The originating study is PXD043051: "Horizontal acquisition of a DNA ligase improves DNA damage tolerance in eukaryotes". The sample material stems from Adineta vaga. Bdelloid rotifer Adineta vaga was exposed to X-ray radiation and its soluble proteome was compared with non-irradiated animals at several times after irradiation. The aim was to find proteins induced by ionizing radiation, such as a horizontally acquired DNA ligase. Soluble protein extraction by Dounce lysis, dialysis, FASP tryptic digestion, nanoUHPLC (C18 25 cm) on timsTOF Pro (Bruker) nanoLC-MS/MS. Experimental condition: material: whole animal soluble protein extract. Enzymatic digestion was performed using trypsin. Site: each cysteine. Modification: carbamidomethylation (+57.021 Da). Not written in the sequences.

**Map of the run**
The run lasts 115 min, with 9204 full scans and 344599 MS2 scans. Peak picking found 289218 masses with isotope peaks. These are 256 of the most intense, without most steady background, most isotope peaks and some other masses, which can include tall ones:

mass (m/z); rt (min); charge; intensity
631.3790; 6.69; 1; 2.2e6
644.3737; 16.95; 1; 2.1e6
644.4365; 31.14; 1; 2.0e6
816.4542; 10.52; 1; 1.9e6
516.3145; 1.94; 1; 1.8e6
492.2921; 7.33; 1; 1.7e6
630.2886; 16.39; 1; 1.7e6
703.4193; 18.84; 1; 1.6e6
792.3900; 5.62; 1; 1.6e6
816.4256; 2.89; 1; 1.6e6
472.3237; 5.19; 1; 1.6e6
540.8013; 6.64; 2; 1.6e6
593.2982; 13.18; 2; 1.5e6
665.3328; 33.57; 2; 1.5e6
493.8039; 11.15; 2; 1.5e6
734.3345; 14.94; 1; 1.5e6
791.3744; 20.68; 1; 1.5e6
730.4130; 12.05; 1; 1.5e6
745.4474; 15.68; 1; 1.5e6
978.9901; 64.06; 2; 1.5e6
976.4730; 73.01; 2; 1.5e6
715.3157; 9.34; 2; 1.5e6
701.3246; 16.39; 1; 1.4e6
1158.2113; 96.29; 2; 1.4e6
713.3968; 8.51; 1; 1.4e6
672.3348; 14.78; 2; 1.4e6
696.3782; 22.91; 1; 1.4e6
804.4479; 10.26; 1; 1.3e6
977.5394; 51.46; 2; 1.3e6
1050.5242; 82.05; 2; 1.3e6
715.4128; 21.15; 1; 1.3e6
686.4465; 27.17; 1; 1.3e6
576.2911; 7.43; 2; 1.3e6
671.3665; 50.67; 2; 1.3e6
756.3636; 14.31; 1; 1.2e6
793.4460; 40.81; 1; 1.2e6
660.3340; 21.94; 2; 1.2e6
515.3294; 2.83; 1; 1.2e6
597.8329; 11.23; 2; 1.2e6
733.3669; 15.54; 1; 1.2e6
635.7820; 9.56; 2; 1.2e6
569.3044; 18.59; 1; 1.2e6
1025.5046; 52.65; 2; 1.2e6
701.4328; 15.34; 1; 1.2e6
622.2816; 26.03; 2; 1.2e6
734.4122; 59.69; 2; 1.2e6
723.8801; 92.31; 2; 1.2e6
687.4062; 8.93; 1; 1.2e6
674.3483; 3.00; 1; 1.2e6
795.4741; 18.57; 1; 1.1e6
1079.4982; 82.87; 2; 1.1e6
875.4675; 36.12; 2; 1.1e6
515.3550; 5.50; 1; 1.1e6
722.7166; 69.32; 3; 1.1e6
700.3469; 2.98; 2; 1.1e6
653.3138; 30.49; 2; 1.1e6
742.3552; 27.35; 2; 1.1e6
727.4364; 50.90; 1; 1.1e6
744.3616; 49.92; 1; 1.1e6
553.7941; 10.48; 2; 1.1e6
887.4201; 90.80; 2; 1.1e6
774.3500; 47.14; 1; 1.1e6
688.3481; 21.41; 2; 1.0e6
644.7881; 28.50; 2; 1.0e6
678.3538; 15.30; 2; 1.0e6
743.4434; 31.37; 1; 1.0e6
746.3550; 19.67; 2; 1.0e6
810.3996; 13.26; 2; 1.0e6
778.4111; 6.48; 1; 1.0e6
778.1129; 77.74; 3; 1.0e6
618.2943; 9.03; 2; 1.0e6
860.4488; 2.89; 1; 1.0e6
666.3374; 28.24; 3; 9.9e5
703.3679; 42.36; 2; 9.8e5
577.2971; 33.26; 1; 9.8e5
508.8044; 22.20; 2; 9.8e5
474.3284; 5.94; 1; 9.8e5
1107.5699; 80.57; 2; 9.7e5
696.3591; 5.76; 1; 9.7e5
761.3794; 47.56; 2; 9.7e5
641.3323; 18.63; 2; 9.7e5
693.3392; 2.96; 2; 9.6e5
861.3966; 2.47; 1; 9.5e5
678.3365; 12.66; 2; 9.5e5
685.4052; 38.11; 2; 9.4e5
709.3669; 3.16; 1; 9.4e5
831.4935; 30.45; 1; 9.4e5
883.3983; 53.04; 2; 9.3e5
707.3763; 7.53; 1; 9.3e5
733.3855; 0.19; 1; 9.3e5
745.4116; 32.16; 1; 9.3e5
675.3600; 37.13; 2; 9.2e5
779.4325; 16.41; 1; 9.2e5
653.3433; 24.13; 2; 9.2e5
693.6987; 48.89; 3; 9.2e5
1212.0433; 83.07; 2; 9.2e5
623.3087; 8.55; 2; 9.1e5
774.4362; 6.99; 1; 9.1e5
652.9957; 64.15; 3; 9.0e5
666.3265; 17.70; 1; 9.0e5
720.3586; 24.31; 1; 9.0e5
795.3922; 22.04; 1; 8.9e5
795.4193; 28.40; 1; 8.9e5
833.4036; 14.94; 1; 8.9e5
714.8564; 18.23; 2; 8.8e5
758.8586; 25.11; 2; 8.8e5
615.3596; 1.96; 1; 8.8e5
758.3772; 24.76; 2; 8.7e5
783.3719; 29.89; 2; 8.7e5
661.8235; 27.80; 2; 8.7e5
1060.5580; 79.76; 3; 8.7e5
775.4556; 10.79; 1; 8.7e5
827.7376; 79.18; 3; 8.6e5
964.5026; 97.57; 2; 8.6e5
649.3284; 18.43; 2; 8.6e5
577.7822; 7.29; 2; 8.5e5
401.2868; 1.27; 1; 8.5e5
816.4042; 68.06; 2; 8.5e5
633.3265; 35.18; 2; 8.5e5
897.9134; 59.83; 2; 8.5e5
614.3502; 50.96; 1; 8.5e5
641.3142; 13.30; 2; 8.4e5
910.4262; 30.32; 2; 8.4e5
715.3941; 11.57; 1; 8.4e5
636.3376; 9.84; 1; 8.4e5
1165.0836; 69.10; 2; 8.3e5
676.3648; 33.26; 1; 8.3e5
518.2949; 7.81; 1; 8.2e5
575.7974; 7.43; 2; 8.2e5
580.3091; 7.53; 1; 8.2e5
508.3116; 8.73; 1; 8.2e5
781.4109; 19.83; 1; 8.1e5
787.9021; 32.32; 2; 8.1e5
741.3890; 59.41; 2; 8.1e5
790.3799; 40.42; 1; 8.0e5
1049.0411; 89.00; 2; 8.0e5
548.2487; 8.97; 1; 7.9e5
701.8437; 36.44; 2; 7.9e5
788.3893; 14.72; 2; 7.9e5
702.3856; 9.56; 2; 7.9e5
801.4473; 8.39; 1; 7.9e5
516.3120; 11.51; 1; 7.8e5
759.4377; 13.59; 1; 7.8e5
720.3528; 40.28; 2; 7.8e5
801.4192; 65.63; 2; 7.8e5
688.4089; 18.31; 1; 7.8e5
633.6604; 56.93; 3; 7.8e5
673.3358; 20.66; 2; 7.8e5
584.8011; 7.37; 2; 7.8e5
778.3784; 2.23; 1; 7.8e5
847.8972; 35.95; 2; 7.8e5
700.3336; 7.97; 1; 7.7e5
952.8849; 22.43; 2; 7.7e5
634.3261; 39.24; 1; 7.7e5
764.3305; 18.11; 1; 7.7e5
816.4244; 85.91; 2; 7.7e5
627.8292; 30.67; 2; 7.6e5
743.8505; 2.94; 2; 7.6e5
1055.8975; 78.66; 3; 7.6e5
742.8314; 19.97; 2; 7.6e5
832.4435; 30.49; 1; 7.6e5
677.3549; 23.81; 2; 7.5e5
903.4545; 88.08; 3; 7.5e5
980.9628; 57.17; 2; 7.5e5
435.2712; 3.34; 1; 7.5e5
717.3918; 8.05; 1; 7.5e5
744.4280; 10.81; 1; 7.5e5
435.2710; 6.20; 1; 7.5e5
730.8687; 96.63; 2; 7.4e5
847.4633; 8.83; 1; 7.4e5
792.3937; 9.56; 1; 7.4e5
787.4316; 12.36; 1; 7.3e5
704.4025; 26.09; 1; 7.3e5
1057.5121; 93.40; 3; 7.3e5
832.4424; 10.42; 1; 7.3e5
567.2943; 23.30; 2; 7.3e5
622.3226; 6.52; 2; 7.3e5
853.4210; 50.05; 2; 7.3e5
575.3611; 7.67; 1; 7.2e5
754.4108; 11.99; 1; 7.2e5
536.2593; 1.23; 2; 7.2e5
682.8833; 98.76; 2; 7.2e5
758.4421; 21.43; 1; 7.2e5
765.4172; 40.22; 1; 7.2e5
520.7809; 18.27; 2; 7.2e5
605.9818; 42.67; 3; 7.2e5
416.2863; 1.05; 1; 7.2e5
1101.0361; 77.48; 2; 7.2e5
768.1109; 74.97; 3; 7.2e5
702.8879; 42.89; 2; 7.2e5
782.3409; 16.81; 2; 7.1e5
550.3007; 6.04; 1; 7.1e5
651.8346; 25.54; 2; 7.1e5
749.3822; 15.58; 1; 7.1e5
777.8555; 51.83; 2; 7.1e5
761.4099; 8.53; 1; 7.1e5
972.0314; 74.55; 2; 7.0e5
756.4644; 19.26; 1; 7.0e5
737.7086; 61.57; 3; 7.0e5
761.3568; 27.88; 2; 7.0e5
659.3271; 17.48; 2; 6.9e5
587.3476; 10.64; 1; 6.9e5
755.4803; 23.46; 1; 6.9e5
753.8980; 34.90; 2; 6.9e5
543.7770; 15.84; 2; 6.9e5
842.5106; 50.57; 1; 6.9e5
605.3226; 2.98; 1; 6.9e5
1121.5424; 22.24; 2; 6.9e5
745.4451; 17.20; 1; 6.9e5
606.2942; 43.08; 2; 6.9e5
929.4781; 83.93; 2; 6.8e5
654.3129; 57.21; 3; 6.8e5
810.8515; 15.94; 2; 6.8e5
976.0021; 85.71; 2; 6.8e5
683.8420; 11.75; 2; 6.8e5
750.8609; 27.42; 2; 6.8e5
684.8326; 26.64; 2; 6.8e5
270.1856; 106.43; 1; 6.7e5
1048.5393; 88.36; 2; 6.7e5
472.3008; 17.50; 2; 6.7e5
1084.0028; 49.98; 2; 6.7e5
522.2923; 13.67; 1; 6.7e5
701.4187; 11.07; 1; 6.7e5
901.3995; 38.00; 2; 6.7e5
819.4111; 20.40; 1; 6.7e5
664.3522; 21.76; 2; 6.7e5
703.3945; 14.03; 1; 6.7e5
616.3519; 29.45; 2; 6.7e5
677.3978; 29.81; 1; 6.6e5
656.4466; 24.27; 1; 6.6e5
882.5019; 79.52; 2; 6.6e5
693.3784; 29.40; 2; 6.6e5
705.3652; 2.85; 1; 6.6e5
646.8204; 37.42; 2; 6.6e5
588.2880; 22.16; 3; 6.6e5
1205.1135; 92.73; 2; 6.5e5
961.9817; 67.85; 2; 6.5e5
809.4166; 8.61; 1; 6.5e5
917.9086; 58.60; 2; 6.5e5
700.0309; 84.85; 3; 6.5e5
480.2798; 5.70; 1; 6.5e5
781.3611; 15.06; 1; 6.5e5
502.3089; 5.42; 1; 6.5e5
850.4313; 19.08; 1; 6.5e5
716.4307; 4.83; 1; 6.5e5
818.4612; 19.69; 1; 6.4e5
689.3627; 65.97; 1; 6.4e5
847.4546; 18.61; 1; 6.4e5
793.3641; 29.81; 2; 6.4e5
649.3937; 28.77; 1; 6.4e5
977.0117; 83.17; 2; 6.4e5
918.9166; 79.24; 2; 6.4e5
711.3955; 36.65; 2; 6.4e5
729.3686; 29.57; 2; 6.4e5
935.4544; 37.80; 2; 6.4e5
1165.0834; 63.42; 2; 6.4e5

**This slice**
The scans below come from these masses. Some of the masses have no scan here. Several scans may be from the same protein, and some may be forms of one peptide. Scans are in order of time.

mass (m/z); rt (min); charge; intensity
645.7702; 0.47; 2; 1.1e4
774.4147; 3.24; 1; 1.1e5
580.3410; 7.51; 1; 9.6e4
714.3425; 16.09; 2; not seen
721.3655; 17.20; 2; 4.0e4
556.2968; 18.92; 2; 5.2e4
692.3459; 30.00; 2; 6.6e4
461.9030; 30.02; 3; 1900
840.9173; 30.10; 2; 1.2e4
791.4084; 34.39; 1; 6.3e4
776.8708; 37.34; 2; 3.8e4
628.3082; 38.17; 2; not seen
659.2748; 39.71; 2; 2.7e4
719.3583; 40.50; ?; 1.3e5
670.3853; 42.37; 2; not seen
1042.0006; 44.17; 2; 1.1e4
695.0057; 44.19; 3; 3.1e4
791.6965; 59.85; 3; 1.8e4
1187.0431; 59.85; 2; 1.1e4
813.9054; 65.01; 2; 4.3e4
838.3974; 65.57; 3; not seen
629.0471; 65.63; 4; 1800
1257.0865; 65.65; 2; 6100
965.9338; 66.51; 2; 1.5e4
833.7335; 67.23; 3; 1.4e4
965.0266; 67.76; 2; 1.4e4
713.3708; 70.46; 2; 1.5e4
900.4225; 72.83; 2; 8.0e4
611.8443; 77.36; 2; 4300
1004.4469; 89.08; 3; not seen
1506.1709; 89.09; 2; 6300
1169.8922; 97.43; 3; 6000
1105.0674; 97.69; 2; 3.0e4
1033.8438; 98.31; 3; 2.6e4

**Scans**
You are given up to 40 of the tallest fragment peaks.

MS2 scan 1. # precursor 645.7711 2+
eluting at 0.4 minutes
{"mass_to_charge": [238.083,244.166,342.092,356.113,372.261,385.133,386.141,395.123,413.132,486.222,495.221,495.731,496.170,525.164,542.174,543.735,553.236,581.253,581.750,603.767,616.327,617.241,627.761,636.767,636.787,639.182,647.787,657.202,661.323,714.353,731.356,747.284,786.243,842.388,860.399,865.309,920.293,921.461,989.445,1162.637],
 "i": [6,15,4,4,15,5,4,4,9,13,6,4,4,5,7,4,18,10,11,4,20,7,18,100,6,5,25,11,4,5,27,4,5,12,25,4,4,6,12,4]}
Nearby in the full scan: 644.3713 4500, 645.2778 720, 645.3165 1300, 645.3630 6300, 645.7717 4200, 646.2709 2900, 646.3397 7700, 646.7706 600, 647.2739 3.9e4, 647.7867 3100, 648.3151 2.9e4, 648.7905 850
Top hit: EGEDEDEDKPK
ID confidence: very likely
Source protein: a variant or close relative of Uncharacterized protein (EDS130_LOCUS40085, A0A815Q977, Adineta ricciae)
Peak labels:
mz,ion
636.767,precursor-H2O²⁺
731.356,y6
860.399,y7
616.327,y5
372.261,y3
244.166,y2
842.388,y7-H2O
657.202,b6-H2O
581.750,y10²⁺ isotope
581.253,y10²⁺
413.132,b4-H2O
542.174,b5-H2O
786.243,b7-H2O
543.735,y9-H2O²⁺

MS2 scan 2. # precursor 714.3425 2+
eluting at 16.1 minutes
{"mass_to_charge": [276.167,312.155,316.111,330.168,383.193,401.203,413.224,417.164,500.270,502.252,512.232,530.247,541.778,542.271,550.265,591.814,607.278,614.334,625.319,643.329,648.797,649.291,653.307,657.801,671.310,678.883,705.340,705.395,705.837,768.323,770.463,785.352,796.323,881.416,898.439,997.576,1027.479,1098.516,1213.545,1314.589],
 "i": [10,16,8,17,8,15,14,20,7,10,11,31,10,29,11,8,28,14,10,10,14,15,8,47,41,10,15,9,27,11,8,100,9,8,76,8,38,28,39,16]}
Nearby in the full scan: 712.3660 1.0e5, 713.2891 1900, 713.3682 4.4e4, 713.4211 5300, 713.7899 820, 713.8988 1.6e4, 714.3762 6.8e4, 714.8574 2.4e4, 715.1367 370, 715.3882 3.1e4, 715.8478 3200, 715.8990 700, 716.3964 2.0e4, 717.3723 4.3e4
Top hit: LTDAELNEEHTR
ID confidence: near certain
Source protein: Uncharacterized protein (EDS130_LOCUS40085, A0A815Q977, Adineta ricciae)
Peak labels:
mz,ion
785.352,y6
898.439,y7
657.801,y11²⁺
671.310,y5
1213.545,y10
1027.479,y8
530.247,b5
542.271,y4
1098.516,y9
607.278,y10²⁺
705.837,precursor-NH3²⁺
417.164,int(TDAE)
330.168,b3
1314.589,y11
312.155,b3-H2O
401.203,b4
649.291,y11-NH3²⁺
705.340,precursor-H2O²⁺
413.224,y3
648.797,y11-H2O²⁺
512.232,b5-H2O
768.323,y6-NH3
643.329,b6
625.319,b6-H2O
276.167,y2
502.252,a5
383.193,b4-H2O
881.416,y7-NH3
316.111,int(DAE)
653.307,y5-H2O

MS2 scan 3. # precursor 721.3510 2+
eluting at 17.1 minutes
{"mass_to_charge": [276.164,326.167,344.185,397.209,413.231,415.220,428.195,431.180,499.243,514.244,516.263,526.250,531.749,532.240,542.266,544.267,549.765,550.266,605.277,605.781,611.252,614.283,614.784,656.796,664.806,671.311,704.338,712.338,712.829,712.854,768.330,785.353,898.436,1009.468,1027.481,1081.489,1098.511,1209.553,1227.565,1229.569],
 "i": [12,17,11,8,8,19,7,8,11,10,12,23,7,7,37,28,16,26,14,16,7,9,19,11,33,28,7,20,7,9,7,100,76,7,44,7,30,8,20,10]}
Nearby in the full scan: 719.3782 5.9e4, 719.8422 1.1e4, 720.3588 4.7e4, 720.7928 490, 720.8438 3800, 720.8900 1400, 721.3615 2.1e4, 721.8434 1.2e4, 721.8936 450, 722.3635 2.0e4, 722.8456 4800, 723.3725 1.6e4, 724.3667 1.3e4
Top hit: LTEAELNEEHTR
ID confidence: near certain
Source protein: a variant or close relative of Uncharacterized protein (EDS130_LOCUS40085, A0A815Q977, Adineta ricciae)
Peak labels:
mz,ion
785.353,y6
898.436,y7
1027.481,y8
542.266,y4
664.806,y11²⁺
1098.511,y9
671.311,y5
544.267,b5
526.250,b5-H2O
712.338,precursor-H2O²⁺
1227.565,y10
415.220,b4
326.167,b3-H2O
605.781,y10-NH3²⁺
549.765,y9²⁺
605.277,y10-H2O²⁺
516.263,a5
276.164,y2
344.185,b3
514.244,y8²⁺
614.283,y10²⁺
431.180,int(TEAE)
397.209,b4-H2O
413.231,y3
1209.553,y10-H2O
768.330,y6-NH3
1009.468,y8-H2O
1081.489,y9-NH3
712.829,precursor-NH3²⁺

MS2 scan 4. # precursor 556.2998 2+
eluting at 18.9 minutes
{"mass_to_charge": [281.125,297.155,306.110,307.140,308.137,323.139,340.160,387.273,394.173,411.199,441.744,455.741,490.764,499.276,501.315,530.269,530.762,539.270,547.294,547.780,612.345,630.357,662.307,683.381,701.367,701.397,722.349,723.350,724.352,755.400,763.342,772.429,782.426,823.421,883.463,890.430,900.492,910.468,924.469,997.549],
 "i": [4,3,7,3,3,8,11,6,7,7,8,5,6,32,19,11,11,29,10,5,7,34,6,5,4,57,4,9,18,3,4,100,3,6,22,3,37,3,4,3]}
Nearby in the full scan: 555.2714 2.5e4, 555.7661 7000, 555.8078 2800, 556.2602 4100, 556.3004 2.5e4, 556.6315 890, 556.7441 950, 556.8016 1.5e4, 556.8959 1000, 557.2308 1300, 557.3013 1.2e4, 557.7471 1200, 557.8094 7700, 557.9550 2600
Top hit: NPQAAENIVR
ID confidence: near certain
Source protein: Uncharacterized protein (EDS130_LOCUS40085, A0A815Q977, Adineta ricciae)
Peak labels:
mz,ion
772.429,y7
701.397,y6
900.492,y8
630.357,y5
499.276,y9²⁺
883.463,y8-NH3
501.315,y4
340.160,b3
547.294,precursor-H2O²⁺
441.744,y8-H2O²⁺
323.139,b3-NH3
612.345,y5-H2O
394.173,b4-NH3
411.199,b4
490.764,y9-NH3²⁺
387.273,y3
547.780,precursor-NH3²⁺
683.381,y6-H2O
997.549,y9
297.155,int(PQA)
755.400,y7-NH3

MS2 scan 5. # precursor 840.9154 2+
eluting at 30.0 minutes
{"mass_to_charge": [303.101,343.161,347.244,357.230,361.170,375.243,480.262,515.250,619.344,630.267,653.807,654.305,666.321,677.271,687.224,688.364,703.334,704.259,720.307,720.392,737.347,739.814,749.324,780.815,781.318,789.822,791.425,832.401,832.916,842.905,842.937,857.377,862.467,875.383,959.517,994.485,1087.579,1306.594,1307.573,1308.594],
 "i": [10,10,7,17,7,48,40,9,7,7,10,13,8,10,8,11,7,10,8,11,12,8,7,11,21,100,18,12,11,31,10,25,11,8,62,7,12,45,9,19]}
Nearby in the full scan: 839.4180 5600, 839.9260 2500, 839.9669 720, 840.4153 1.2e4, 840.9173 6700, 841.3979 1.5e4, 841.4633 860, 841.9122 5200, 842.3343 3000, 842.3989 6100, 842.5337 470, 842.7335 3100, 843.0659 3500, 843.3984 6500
Top hit: unassigned

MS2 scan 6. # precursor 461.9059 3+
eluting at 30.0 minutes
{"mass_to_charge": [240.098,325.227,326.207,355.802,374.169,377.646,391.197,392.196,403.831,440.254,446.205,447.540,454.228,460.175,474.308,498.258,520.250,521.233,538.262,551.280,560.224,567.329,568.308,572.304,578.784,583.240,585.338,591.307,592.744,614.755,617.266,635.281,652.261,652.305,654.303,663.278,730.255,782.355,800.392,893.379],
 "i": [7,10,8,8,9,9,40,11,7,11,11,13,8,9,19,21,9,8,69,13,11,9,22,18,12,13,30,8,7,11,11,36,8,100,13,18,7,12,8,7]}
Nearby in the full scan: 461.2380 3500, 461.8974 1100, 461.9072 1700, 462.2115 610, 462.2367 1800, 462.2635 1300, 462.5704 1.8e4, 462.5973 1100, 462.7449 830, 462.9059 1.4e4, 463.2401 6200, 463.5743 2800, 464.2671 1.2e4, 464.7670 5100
Top hit: KLTNQFNFSER
ID confidence: near certain
Source protein: Uncharacterized protein (EDS130_LOCUS40085, A0A815Q977, Adineta ricciae)
Peak labels:
mz,ion
652.305,y5
538.262,y4
391.197,y3
635.281,y5-NH3
585.338,b5
568.308,b5-NH3
782.355,y6-NH3
440.254,b4-NH3
325.227,b3-H2O
520.250,y4-H2O
374.169,y3-NH3
567.329,b5-H2O
326.207,b3-NH3
521.233,y8²⁺

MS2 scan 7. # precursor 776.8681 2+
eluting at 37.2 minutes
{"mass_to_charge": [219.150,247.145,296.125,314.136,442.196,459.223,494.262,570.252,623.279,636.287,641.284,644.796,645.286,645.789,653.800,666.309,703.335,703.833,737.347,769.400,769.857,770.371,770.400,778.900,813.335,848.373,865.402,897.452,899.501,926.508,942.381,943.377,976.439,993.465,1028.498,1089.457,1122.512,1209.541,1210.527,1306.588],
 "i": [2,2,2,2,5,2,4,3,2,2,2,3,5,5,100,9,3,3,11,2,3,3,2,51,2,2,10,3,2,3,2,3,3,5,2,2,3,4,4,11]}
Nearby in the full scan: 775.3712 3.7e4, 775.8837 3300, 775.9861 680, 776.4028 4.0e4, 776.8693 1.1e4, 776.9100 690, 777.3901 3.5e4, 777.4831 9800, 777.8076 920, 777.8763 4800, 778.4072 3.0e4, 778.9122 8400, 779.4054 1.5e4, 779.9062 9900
Top hit: not identified

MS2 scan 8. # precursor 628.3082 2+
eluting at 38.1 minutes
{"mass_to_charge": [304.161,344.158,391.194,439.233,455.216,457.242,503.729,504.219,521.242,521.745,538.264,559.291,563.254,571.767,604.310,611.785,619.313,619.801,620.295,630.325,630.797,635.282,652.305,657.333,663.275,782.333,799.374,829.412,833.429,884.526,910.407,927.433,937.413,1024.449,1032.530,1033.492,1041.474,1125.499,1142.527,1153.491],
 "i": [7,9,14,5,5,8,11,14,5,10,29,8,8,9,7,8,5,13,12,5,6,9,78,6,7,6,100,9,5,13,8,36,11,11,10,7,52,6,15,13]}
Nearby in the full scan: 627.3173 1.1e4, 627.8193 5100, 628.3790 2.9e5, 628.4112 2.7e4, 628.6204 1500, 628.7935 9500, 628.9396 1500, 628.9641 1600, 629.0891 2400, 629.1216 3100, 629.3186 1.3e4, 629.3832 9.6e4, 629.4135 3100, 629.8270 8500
Compared with scan 6, the neutral mass is about 128.09 Da lighter. The peaks in common include scan 6's y3, y4, y5 and y8²⁺. Moved by the same mass: scan 6's b5 to 457.242 (b4 here).
Top hit: LTNQFNFSER
ID confidence: near certain
Source protein: Uncharacterized protein (EDS130_LOCUS40085, A0A815Q977, Adineta ricciae)
Peak labels:
mz,ion
799.374,y6
652.305,y5
1041.474,y8
927.433,y7
538.264,y4
1142.527,y9
391.194,y3
504.219,int(NQFN)
1024.449,y8-NH3
635.282,y5-NH3
344.158,int(TNQ)
571.767,y9²⁺
563.254,y9-NH3²⁺
910.407,y7-NH3
457.242,b4
604.310,b5
304.161,y2
1125.499,y9-NH3
521.242,y8²⁺
455.216,y7-H2O²⁺
439.233,b4-H2O

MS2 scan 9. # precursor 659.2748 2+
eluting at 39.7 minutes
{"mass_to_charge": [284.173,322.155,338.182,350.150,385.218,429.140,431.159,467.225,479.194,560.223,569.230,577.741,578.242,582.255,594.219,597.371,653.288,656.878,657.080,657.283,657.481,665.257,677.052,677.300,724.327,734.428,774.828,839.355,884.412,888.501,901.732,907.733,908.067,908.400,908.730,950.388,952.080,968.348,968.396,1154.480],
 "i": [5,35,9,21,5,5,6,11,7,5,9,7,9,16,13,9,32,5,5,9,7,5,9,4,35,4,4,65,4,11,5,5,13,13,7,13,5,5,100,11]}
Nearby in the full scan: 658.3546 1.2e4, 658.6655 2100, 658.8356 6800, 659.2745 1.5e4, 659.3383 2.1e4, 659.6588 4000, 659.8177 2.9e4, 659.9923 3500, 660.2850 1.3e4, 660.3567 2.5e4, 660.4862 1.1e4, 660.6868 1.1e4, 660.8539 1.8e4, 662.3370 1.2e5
Top hit: YWEDAADEYR
ID confidence: near certain
Source protein: Uncharacterized protein (EDS130_LOCUS40085, A0A815Q977, Adineta ricciae)
Peak labels:
mz,ion
968.396,y8
839.355,y7
322.155,a2
724.327,y6
653.288,y5
350.150,b2
582.255,y4
950.388,y8-H2O
594.219,b4
1154.480,y9
467.225,y3
338.182,y2
569.230,y9-NH3²⁺
578.242,y9²⁺ isotope
577.741,y9²⁺
479.194,b3
431.159,int(WED)
665.257,b5

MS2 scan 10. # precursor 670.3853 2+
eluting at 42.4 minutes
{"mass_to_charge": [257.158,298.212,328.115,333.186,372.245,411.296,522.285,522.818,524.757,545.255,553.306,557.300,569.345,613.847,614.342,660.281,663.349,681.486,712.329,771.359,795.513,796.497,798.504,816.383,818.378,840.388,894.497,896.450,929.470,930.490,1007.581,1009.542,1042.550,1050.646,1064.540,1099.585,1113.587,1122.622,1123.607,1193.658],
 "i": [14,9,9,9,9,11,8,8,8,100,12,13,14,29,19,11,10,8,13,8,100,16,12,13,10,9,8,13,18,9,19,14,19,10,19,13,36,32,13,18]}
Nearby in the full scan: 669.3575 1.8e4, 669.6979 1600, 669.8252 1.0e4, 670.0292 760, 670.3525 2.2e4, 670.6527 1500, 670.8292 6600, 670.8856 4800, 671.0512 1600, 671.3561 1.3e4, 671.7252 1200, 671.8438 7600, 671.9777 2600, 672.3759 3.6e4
Top hit: ILALIRDPDDAK
ID confidence: near certain
Source protein: a variant or close relative of Uncharacterized protein (EDS130_LOCUS40085, A0A815Q977, Adineta ricciae)
Peak labels:
mz,ion
795.513,b7
545.255,y5
1113.587,y10
1122.622,b10
613.847,y11²⁺
1042.550,y9
1007.581,b9
1193.658,b11
929.470,y8
816.383,y7
557.300,y10²⁺
553.306,b10-NH3²⁺
411.296,b4
660.281,y6
298.212,b3
328.115,int(DPD)

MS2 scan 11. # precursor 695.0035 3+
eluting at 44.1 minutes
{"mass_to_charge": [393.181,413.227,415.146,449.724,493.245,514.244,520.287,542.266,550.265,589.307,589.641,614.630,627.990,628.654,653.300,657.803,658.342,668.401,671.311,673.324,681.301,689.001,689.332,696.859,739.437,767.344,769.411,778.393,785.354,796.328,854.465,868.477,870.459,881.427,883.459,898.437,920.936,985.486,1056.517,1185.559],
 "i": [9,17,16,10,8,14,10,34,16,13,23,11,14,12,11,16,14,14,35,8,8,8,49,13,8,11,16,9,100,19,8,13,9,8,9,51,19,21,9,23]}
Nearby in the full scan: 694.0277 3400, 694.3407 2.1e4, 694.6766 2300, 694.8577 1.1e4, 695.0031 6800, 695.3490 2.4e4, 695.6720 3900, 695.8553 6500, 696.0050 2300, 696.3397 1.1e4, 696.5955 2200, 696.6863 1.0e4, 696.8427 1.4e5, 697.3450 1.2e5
Compared with scan 2, the neutral mass is about 655.32 Da heavier. Recurring here: scan 2's y3, y4, y5, y6, y7 and y11²⁺. Moved by the same mass: scan 2's b3 to 985.486 (b9 here), b4 to 1056.517 (b10 here), b5 to 1185.559 (b11 here).
Top hit: SDDPLKLTDAELNEEHTR
ID confidence: near certain
Source protein: Uncharacterized protein (EDS130_LOCUS40085, A0A815Q977, Adineta ricciae)
Peak labels:
mz,ion
785.354,y6
898.437,y7
689.332,precursor-NH3³⁺
671.311,y5
542.266,y4
589.641,y15³⁺ isotope
1185.559,b11
985.486,b9
413.227,y3
415.146,b4
769.411,b7
657.803,y11²⁺
668.401,int(PLKLTD)
514.244,y8²⁺
589.307,y15³⁺
653.300,y5-H2O
767.344,y6-H2O
449.724,y7²⁺
870.459,b8
1056.517,b10
883.459,y15²⁺
778.393,y13²⁺
393.181,y6²⁺
689.001,precursor-H2O³⁺
493.245,b9²⁺

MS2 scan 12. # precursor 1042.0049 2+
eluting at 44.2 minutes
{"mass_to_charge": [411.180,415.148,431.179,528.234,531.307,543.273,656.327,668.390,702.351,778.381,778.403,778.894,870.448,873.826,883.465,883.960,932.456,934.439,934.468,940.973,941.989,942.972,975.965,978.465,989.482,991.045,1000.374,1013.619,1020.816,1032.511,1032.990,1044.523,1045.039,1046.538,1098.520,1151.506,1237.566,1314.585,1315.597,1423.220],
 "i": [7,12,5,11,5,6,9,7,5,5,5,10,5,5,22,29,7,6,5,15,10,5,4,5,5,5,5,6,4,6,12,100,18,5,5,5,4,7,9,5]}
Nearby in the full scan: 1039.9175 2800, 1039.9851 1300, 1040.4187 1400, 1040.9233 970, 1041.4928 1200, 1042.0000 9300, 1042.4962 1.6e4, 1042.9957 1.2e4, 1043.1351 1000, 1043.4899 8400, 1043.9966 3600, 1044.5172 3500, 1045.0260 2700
The same neutral mass as scan 11, in a different charge state and at about the same time. Shared peaks include that scan's b4, b8, y13²⁺ and y15²⁺.
Top hit: SDDPLKLTDAELNEEHTR
ID confidence: very likely
Source protein: Uncharacterized protein (EDS130_LOCUS40085, A0A815Q977, Adineta ricciae)
Peak labels:
mz,ion
883.960,y15²⁺ isotope
883.465,y15²⁺
940.973,y16²⁺
1032.990,precursor-H2O²⁺
415.148,b4
528.234,b5
656.327,b6
1315.597,y11 isotope
1314.585,y11
932.456,y16-NH3²⁺
778.381,y13²⁺
870.448,b8
989.482,y17-H2O²⁺
1098.520,y9

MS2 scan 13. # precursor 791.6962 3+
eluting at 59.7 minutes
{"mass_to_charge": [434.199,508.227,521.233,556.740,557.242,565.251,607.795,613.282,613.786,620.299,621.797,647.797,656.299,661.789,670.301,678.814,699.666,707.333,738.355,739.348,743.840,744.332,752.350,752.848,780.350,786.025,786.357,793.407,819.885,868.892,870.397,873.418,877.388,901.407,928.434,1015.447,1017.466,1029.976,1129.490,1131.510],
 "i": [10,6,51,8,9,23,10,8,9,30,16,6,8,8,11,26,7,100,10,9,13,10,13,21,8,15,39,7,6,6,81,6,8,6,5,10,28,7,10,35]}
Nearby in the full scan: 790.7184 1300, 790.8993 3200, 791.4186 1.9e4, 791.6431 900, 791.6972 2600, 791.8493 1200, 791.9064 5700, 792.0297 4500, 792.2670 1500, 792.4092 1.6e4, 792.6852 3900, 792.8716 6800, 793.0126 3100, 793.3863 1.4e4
Top hit: WQKDDLDNNLNFYSVSSDGR
ID confidence: near certain
Source protein: Uncharacterized protein (EDS130_LOCUS40085, A0A815Q977, Adineta ricciae)
Peak labels:
mz,ion
707.333,y7
870.397,y8
521.233,y5
786.357,precursor-NH3³⁺ isotope
1131.510,y10
620.299,y6
1017.466,y9
678.814,b11²⁺
565.251,b9²⁺
752.848,b12²⁺ isotope
621.797,b10²⁺
786.025,precursor-NH3³⁺
752.350,b12²⁺
743.840,b12-NH3²⁺
670.301,b11-NH3²⁺
434.199,y4
1015.447,b8
1129.490,b9
557.242,b9-NH3²⁺ isotope
613.786,y11-H2O²⁺
613.282,b10-NH3²⁺
877.388,b14²⁺
556.740,b9-NH3²⁺
1029.976,y18²⁺
508.227,b8²⁺
873.418,a7
901.407,b7
868.892,b14-NH3²⁺

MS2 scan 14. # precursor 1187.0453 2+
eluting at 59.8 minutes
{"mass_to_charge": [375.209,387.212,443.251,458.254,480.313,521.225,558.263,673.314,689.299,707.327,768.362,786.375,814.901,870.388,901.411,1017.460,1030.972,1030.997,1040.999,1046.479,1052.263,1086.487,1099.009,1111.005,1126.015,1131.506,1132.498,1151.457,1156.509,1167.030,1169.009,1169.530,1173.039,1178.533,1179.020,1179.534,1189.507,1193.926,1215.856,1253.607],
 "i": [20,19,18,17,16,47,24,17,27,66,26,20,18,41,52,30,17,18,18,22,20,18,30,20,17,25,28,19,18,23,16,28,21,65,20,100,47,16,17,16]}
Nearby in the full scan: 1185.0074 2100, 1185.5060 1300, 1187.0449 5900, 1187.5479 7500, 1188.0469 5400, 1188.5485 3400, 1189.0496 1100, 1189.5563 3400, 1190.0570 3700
The same neutral mass as scan 13, at another charge and at about the same time. Recurring here: scan 13's b7, y5, y7, y8, y9 and y10.
Top hit: WQKDDLDNNLNFYSVSSDGR
ID confidence: very likely
Source protein: Uncharacterized protein (EDS130_LOCUS40085, A0A815Q977, Adineta ricciae)
Peak labels:
mz,ion
707.327,y7
1178.533,precursor-NH3²⁺
901.411,b7
521.225,y5
870.388,y8
1017.460,y9
768.362,b6-H2O
1131.506,y10
558.263,b4
786.375,b6

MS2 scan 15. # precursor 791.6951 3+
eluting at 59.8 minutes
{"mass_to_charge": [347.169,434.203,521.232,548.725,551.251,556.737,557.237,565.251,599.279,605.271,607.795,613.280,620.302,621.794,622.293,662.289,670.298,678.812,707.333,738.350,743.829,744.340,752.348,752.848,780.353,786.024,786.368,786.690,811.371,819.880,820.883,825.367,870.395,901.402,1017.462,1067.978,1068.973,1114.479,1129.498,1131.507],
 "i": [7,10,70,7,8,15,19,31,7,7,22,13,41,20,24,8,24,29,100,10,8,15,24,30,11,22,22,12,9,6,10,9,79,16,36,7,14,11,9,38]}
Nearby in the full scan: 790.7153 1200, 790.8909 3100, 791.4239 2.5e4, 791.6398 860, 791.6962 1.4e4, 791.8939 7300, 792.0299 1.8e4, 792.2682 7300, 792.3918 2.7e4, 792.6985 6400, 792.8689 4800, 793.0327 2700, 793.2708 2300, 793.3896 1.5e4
The same precursor as scan 13 and at about the same time. Recurring here: scan 13's b12²⁺, y4, y5, y6, y7, y8, y9 and y10.
Top hit: WQKDDLDNNLNFYSVSSDGR
ID confidence: near certain
Source protein: Uncharacterized protein (EDS130_LOCUS40085, A0A815Q977, Adineta ricciae)
Peak labels:
mz,ion
707.333,y7
870.395,y8
521.232,y5
620.302,y6
1131.507,y10
1017.462,y9
565.251,b9²⁺
752.848,b12²⁺ isotope
678.812,b11²⁺
622.293,b10²⁺ isotope
670.298,b11-NH3²⁺
752.348,b12²⁺
786.024,precursor-NH3³⁺
621.794,b10²⁺
557.237,b9-NH3²⁺ isotope
901.402,b7
556.737,b9-NH3²⁺
613.280,b10-NH3²⁺
1114.479,y10-NH3
434.203,y4
825.367,b13-NH3²⁺
1129.498,b9
743.829,b12-NH3²⁺
347.169,y3

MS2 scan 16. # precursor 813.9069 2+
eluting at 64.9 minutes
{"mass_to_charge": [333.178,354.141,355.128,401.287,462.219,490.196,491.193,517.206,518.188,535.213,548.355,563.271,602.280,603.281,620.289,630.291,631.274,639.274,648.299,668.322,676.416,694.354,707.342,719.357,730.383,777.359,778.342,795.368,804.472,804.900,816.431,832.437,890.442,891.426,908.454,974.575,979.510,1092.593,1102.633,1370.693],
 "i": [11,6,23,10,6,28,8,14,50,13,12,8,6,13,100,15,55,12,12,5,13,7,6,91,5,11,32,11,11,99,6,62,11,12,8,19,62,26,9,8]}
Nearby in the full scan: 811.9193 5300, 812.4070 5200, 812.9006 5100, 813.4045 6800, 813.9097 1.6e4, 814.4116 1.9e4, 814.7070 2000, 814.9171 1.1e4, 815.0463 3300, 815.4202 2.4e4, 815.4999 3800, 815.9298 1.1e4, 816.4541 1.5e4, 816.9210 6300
Top hit: QQDYLFIVGTEEGK
ID confidence: near certain
Source protein: Uncharacterized protein (EDS130_LOCUS40085, A0A815Q977, Adineta ricciae)
Peak labels:
mz,ion
620.289,y6
804.900,precursor-H2O²⁺
719.357,y7
832.437,y8
979.510,y9
631.274,b5-NH3
518.188,b4-NH3
778.342,b6-NH3
1092.593,y10
355.128,b3-NH3
630.291,b5-H2O
517.206,b4-H2O
535.213,b4
891.426,b7-NH3
648.299,b5
890.442,b7-H2O
333.178,y3
777.359,b6-H2O
795.368,b6
908.454,b7
563.271,y5
1370.693,y12
462.219,y4
602.280,y6-H2O
354.141,b3-H2O

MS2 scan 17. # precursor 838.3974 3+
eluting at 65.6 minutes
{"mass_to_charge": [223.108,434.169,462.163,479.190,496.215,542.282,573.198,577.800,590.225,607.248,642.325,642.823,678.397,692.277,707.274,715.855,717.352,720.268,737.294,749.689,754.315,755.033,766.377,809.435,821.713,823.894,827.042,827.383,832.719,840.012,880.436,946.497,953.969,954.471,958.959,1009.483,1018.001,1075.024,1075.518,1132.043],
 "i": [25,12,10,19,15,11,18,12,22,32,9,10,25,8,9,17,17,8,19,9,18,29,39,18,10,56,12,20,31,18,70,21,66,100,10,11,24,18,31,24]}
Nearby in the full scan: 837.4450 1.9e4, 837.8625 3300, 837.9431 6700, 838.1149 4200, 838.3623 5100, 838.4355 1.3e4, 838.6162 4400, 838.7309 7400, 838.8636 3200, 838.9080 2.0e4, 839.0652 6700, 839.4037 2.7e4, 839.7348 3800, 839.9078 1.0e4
Top hit: SYNNQFLDTFDAHHMAIYAVR
ID confidence: very likely
Source protein: a variant or close relative of Uncharacterized protein (EDS130_LOCUS40085, A0A815Q977, Adineta ricciae)
Peak labels:
mz,ion
954.471,y16²⁺ isotope
880.436,y15²⁺
953.969,y16²⁺
823.894,y14²⁺
766.377,y13²⁺
607.248,b5
1075.518,y18²⁺ isotope
832.719,precursor-NH3³⁺
755.033,y19³⁺
223.108,a2
1132.043,y19²⁺
1018.001,y17²⁺
590.225,b5-NH3
479.190,b4
737.294,b6-NH3
754.315,b6
1075.024,y18²⁺
715.855,y12²⁺
1009.483,y17-NH3²⁺
642.823,y11²⁺ isotope
462.163,b4-NH3
642.325,y11²⁺

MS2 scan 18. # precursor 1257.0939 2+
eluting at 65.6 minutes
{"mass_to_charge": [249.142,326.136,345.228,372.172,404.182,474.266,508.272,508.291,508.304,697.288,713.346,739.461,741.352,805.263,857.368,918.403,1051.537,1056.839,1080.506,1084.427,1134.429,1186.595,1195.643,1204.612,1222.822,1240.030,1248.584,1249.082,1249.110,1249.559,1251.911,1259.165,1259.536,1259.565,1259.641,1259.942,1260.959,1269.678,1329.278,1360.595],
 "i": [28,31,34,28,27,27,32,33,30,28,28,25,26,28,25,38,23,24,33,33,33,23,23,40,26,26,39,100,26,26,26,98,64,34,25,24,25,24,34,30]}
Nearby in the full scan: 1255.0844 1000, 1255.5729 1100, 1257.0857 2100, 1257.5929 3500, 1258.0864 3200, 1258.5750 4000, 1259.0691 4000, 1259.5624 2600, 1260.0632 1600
Top hit: unknown

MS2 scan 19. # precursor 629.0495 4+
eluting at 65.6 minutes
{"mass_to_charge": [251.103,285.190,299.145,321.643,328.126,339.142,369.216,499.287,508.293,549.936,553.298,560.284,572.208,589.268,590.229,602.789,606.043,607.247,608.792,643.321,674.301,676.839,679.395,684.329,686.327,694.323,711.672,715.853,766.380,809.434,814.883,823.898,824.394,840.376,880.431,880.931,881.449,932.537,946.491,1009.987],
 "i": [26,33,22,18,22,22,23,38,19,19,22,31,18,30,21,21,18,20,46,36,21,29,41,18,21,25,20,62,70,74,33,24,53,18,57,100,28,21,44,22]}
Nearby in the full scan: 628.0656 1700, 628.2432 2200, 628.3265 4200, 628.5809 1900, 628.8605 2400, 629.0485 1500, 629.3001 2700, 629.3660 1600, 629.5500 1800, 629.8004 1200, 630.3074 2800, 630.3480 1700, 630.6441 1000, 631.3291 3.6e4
Same neutral mass as scan 17, at another charge and at about the same time. Recurring here: that scan's b5, y12²⁺, y13²⁺, y14²⁺ and y15²⁺.
Top hit: SYNNQFLDTFDAHHMAIYAVR
ID confidence: very likely
Source protein: a variant or close relative of Uncharacterized protein (EDS130_LOCUS40085, A0A815Q977, Adineta ricciae)
Peak labels:
mz,ion
880.931,y15²⁺ isotope
766.380,y13²⁺
715.853,y12²⁺
880.431,y15²⁺
814.883,y14-H2O²⁺
251.103,b2
823.898,y14²⁺
590.229,b5-NH3
607.247,b5
508.293,y4

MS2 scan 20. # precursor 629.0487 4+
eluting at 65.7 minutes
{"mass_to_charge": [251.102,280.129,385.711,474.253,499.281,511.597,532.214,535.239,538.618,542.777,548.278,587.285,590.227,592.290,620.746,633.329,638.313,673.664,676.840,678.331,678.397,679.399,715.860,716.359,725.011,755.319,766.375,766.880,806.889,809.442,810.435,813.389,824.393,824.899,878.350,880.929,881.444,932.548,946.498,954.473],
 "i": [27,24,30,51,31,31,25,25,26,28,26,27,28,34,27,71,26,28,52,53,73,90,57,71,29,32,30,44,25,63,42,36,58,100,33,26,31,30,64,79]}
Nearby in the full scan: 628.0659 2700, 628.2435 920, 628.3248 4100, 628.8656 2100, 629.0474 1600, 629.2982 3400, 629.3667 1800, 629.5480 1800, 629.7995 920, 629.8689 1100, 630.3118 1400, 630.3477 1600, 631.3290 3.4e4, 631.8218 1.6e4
Top hit: no confident match

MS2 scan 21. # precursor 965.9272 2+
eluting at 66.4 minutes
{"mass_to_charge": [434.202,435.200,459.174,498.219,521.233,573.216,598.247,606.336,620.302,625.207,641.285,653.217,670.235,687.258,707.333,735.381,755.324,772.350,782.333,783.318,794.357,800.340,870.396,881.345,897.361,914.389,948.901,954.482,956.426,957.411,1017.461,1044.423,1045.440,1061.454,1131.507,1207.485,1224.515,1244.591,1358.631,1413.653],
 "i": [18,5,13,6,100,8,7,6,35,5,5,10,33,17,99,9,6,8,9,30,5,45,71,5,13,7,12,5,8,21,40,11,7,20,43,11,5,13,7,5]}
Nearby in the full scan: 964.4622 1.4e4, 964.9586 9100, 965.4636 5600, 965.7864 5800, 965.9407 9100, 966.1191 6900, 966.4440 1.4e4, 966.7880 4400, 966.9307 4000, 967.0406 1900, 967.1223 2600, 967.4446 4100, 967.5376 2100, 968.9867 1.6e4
Against scan 15, this peptide measures about 442.22 Da lighter. Recurring here: that scan's y4, y5, y6, y7, y8, y9 and y10. Shifted by that mass: that scan's b7 to 459.174 (b4 here), b9 to 687.258 (b6 here).
Top hit: DDLDNNLNFYSVSSDGR
ID confidence: near certain
Source protein: Uncharacterized protein (EDS130_LOCUS40085, A0A815Q977, Adineta ricciae)
Peak labels:
mz,ion
521.233,y5
707.333,y7
870.396,y8
800.340,b7
1131.507,y10
1017.461,y9
620.302,y6
670.235,b6-NH3
783.318,b7-NH3
957.411,precursor-NH3²⁺
1061.454,b9
434.202,y4
687.258,b6
459.174,b4
897.361,b8-NH3
1244.591,y11
1207.485,b10-NH3
1044.423,b9-NH3
782.333,b7-H2O
573.216,b5
772.350,a7
1358.631,y12
914.389,b8
1224.515,b10
794.357,y14²⁺

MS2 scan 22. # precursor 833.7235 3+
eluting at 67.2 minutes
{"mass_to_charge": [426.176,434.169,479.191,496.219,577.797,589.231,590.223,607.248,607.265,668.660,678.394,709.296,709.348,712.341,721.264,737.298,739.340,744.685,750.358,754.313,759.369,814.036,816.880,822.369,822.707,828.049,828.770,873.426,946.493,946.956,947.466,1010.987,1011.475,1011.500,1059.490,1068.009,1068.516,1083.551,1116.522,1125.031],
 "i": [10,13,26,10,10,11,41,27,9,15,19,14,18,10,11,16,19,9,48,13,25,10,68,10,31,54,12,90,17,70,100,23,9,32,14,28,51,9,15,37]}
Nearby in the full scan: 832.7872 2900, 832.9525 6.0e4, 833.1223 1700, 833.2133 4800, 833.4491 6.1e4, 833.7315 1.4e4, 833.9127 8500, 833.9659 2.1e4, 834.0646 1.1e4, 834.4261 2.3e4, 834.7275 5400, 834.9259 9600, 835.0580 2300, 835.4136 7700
Top hit: SYNNQFLDTFDAHHMAVYAVR
ID confidence: near certain
Source protein: a variant or close relative of Uncharacterized protein (EDS130_LOCUS40085, A0A815Q977, Adineta ricciae)
Peak labels:
mz,ion
947.466,y16²⁺ isotope
873.426,y15²⁺
946.956,y16²⁺
816.880,y14²⁺
828.049,precursor-NH3³⁺
1068.516,y18²⁺ isotope
750.358,y13-H2O²⁺
590.223,b5-NH3
1125.031,y19²⁺
1068.009,y18²⁺
607.248,b5
479.191,b4
759.369,y13²⁺
1010.987,y17²⁺
678.394,y6
946.493,y8
1116.522,y19-NH3²⁺
1059.490,y18-NH3²⁺
754.313,b6
589.231,b5-H2O
577.797,y10²⁺
712.341,y18³⁺
1083.551,y9

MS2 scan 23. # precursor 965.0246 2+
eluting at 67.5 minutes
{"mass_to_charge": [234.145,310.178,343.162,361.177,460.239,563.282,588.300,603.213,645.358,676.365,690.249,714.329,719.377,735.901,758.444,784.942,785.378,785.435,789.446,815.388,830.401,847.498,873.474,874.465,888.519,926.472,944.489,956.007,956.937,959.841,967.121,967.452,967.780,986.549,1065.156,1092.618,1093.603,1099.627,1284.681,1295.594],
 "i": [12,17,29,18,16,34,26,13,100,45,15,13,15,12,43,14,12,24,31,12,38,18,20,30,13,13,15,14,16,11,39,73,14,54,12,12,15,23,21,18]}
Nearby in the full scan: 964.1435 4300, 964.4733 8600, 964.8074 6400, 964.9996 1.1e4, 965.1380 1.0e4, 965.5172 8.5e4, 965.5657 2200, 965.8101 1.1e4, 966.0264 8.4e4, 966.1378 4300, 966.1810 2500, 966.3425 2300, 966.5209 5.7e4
Top hit: SSSVVQNQLLDLPSNISK
ID confidence: near certain
Source protein: Uncharacterized protein (EDS130_LOCUS40085, A0A815Q977, Adineta ricciae)
Peak labels:
mz,ion
645.358,y6
986.549,y9
758.444,y7
830.401,b8
343.162,b4-H2O
588.300,b6
1099.627,y10
1284.681,b12
873.474,y8
361.177,b4
460.239,b5
956.007,precursor-H2O²⁺
784.942,y14²⁺
926.472,b9-NH3
234.145,y2

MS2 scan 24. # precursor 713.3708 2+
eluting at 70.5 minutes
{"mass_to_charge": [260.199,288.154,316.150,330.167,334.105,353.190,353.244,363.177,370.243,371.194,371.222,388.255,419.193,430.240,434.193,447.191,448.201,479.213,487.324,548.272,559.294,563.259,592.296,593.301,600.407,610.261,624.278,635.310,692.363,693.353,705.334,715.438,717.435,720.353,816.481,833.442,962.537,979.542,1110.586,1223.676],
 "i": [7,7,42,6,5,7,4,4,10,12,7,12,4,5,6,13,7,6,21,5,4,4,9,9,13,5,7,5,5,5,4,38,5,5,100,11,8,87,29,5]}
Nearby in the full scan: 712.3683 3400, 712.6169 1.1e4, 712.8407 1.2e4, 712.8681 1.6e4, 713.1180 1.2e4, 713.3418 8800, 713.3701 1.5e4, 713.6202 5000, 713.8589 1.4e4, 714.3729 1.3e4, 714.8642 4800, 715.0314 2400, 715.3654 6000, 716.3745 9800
Top hit: SDLMYTDIVQLK
ID confidence: near certain
Source protein: Uncharacterized protein (EDS130_LOCUS40085, A0A815Q977, Adineta ricciae)
Peak labels:
mz,ion
816.481,y7
979.542,y8
316.150,b3
715.438,y6
1110.586,y9
487.324,y4
447.191,b4
600.407,y5
388.255,y3
370.243,y3-H2O
288.154,a3
260.199,y2
330.167,int(TDI)
610.261,b5
1223.676,y10
419.193,a4

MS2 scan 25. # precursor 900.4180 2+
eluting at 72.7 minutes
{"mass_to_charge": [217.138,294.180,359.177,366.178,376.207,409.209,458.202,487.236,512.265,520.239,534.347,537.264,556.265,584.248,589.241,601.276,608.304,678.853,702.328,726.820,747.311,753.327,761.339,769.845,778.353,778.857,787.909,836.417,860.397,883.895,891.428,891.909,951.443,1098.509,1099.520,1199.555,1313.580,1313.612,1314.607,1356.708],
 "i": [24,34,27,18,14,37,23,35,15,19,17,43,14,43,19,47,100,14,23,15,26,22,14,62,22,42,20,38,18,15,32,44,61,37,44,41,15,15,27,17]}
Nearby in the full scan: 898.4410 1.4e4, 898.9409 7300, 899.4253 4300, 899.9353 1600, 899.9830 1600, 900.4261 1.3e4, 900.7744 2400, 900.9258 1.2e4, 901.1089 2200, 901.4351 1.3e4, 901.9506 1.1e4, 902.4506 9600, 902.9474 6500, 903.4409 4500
Top hit: MINQNTFDDIAQDFK
ID confidence: near certain
Source protein: Uncharacterized protein (EDS130_LOCUS40085, A0A815Q977, Adineta ricciae)
Peak labels:
mz,ion
608.304,y5
769.845,y13-NH3²⁺
951.443,y8
601.276,b5
1099.520,y9 isotope
891.909,precursor-NH3²⁺
584.248,b5-NH3
537.264,y4
1199.555,y10
836.417,y7
409.209,y3
1098.509,y9
487.236,b4
294.180,y2
891.428,precursor-H2O²⁺
359.177,b3
217.138,a2
458.202,int(NQNT)
702.328,b6
778.353,y13²⁺
520.239,y4-NH3
1313.612,y11

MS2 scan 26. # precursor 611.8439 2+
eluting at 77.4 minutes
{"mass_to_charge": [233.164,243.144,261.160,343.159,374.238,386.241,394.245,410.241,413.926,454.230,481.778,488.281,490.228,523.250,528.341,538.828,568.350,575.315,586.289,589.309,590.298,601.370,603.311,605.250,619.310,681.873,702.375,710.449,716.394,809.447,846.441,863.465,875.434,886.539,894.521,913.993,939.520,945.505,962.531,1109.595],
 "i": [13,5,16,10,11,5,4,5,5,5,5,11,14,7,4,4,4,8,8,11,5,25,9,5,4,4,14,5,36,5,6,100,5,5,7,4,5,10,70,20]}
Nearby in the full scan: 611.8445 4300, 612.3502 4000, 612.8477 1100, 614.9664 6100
Top hit: no peptide assigned

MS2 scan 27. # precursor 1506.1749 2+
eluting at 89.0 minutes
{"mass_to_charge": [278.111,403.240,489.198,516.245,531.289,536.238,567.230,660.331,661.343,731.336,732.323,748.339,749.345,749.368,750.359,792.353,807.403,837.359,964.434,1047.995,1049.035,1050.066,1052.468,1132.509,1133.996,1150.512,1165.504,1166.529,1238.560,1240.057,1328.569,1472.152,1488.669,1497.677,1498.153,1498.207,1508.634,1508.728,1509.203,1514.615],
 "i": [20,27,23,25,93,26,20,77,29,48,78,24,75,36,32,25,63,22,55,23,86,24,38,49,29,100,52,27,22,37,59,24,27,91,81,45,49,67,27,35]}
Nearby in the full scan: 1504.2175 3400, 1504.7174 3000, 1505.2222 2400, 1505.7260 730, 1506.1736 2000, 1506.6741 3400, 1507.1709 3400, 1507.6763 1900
Top hit: not identified

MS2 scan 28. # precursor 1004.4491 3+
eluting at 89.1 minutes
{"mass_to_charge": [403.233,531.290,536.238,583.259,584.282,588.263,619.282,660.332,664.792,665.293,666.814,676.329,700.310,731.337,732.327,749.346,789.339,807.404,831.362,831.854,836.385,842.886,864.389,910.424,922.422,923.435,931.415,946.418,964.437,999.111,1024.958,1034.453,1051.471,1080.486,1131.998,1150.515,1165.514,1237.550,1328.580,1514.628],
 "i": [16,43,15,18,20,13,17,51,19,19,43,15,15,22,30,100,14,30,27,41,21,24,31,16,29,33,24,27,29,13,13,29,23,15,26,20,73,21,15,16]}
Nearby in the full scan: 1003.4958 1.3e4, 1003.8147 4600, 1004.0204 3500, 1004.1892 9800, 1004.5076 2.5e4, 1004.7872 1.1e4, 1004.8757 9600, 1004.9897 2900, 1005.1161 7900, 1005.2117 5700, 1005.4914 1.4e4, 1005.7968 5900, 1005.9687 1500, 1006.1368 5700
Top hit: none found

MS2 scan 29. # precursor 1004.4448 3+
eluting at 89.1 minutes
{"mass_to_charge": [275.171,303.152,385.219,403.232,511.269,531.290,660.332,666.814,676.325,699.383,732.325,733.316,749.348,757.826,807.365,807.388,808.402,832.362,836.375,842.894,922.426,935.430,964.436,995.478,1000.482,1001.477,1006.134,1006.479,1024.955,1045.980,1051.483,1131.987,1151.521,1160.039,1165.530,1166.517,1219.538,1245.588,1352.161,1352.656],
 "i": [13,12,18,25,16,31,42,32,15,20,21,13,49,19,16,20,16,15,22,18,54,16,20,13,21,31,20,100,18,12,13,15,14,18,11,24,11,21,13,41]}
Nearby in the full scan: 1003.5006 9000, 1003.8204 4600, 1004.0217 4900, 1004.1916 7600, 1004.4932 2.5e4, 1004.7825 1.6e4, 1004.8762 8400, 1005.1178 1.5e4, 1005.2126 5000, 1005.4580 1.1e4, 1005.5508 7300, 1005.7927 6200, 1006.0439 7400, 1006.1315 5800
Top hit: no reliable match

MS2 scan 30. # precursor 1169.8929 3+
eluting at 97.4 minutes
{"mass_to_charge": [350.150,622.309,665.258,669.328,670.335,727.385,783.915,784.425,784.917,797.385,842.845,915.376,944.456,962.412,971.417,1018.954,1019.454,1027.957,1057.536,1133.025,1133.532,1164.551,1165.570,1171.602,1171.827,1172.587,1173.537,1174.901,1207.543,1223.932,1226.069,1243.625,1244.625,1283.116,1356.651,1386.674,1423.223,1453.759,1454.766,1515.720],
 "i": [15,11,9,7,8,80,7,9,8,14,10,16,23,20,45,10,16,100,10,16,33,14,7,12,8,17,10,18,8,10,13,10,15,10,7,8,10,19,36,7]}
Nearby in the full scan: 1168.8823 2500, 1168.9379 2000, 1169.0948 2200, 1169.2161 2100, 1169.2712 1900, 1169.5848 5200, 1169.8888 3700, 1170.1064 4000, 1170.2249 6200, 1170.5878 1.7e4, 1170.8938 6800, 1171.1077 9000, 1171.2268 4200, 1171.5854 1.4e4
Top hit: YWEDAADEYREQQGSLLPLWLFQYEMVK
ID confidence: very likely
Source protein: Uncharacterized protein (EDS130_LOCUS40085, A0A815Q977, Adineta ricciae)
Peak labels:
mz,ion
1027.957,b17²⁺
727.385,y11²⁺
971.417,b16²⁺
1133.532,b19²⁺ isotope
944.456,y7
962.412,b16-H2O²⁺
1453.759,y11
1019.454,b17-NH3²⁺
1133.025,b19²⁺
350.150,b2
797.385,y6
1226.069,b20²⁺
622.309,y9²⁺
842.845,b13²⁺
1057.536,y8
1018.954,b17-H2O²⁺
1243.625,y9
665.258,b5
1386.674,y22²⁺
670.335,y10-NH3²⁺
783.915,y12²⁺
669.328,y5

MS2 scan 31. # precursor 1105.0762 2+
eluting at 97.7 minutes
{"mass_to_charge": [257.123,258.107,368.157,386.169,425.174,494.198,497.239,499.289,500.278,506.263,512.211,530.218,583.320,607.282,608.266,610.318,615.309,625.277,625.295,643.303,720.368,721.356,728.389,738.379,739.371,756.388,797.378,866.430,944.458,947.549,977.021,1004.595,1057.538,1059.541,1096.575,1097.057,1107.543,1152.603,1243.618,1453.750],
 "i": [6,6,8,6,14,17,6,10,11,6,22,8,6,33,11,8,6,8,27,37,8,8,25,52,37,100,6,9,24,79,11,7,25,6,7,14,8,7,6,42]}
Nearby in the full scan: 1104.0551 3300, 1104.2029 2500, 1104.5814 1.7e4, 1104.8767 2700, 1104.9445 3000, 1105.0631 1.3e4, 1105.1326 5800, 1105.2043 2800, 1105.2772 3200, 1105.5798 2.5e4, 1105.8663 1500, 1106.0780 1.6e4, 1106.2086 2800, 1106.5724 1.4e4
Against scan 30, this peptide measures about 1298.52 Da lighter. Shared peaks include scan 30's y6, y7, y8, y9 and y11.
Top hit: EQQGSLLPLWLFQYEMVK
ID confidence: near certain
Source protein: Uncharacterized protein (EDS130_LOCUS40085, A0A815Q977, Adineta ricciae)
Peak labels:
mz,ion
756.388,b7
738.379,b7-H2O
1453.750,y11
643.303,b6
625.295,b6-H2O
1057.538,y8
728.389,a7
944.458,y7
512.211,b5-H2O
425.174,b4-H2O
368.157,b3-H2O
530.218,b5
1152.603,b10
797.378,y6
615.309,a6
258.107,b2
257.123,int(QQ)
386.169,b3
1243.618,y9
506.263,y4

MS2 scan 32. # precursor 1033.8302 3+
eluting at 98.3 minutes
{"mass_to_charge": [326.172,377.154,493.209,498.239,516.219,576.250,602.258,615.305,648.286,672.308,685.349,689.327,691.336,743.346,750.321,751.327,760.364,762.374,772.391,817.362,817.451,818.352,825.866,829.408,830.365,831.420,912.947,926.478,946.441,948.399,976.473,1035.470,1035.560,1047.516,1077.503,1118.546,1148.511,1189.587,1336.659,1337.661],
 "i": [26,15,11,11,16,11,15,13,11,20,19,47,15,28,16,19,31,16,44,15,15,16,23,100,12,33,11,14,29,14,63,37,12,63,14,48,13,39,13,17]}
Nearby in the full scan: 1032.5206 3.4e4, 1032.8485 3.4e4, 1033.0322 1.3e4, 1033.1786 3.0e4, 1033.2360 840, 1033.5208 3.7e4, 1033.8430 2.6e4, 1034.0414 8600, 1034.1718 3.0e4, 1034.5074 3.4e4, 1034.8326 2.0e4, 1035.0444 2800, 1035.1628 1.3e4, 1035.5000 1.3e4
Top hit: LSCTNLAWNSQYPDLFAAAFGSYDFLK
ID confidence: near certain
Source protein: Uncharacterized protein (EDS130_LOCUS40085, A0A815Q977, Adineta ricciae)
Peak labels:
mz,ion
829.408,y7
1047.516,y9
976.473,y8
1118.546,y10
689.327,b6
772.391,y6
1189.587,y11
831.420,y15²⁺
760.364,b7
946.441,b8
743.346,b7-NH3
326.172,int(PDL)
672.308,b6-NH3
685.349,y5
1337.661,y12 isotope
516.219,int(WNSQ)
1077.503,y19²⁺
1336.659,y12
912.947,y16²⁺
576.250,b5

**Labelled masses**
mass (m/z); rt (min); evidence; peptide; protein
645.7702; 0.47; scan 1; EGEDEDEDKPK; a variant or close relative of Uncharacterized protein (A0A815Q977)
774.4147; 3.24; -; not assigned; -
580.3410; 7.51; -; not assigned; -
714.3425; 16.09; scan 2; LTDAELNEEHTR; Uncharacterized protein (A0A815Q977)
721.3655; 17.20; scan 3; LTEAELNEEHTR; a variant or close relative of Uncharacterized protein (A0A815Q977)
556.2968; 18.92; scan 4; NPQAAENIVR; Uncharacterized protein (A0A815Q977)
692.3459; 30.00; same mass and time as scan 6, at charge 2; KLTNQFNFSER; Uncharacterized protein (A0A815Q977)
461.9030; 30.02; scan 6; KLTNQFNFSER; Uncharacterized protein (A0A815Q977)
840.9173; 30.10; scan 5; not assigned; -
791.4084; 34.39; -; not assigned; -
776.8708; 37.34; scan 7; not assigned; -
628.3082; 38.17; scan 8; LTNQFNFSER; Uncharacterized protein (A0A815Q977)
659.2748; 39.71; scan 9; YWEDAADEYR; Uncharacterized protein (A0A815Q977)
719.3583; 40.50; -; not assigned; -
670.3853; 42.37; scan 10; ILALIRDPDDAK; a variant or close relative of Uncharacterized protein (A0A815Q977)
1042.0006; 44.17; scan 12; SDDPLKLTDAELNEEHTR; Uncharacterized protein (A0A815Q977)
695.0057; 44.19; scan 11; SDDPLKLTDAELNEEHTR; Uncharacterized protein (A0A815Q977)
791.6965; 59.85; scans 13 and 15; WQKDDLDNNLNFYSVSSDGR; Uncharacterized protein (A0A815Q977)
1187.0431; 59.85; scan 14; WQKDDLDNNLNFYSVSSDGR; Uncharacterized protein (A0A815Q977)
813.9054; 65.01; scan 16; QQDYLFIVGTEEGK; Uncharacterized protein (A0A815Q977)
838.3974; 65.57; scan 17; SYNNQFLDTFDAHHMAIYAVR; a variant or close relative of Uncharacterized protein (A0A815Q977)
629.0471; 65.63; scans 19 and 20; SYNNQFLDTFDAHHMAIYAVR; a variant or close relative of Uncharacterized protein (A0A815Q977)
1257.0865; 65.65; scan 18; not assigned; -
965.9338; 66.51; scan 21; DDLDNNLNFYSVSSDGR; Uncharacterized protein (A0A815Q977)
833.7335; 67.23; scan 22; SYNNQFLDTFDAHHMAVYAVR; a variant or close relative of Uncharacterized protein (A0A815Q977)
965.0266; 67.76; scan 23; SSSVVQNQLLDLPSNISK; Uncharacterized protein (A0A815Q977)
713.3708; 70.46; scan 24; SDLMYTDIVQLK; Uncharacterized protein (A0A815Q977)
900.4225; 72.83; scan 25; MINQNTFDDIAQDFK; Uncharacterized protein (A0A815Q977)
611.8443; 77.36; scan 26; not assigned; -
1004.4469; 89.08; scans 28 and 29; not assigned; -
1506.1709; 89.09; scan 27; not assigned; -
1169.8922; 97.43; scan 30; YWEDAADEYREQQGSLLPLWLFQYEMVK; Uncharacterized protein (A0A815Q977)
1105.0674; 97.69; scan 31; EQQGSLLPLWLFQYEMVK; Uncharacterized protein (A0A815Q977)
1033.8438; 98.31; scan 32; LSCTNLAWNSQYPDLFAAAFGSYDFLK; Uncharacterized protein (A0A815Q977)

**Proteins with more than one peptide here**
- Scans 1, 2, 3, 4, 6, 8, 9, 10, 11, 12, 13, 14, 15, 16, 17, 19, 21, 22, 23, 24, 25, 30, 31 and 32: 20 peptides of Uncharacterized protein (EDS130_LOCUS40085, A0A815Q977, Adineta ricciae) or of its close relatives.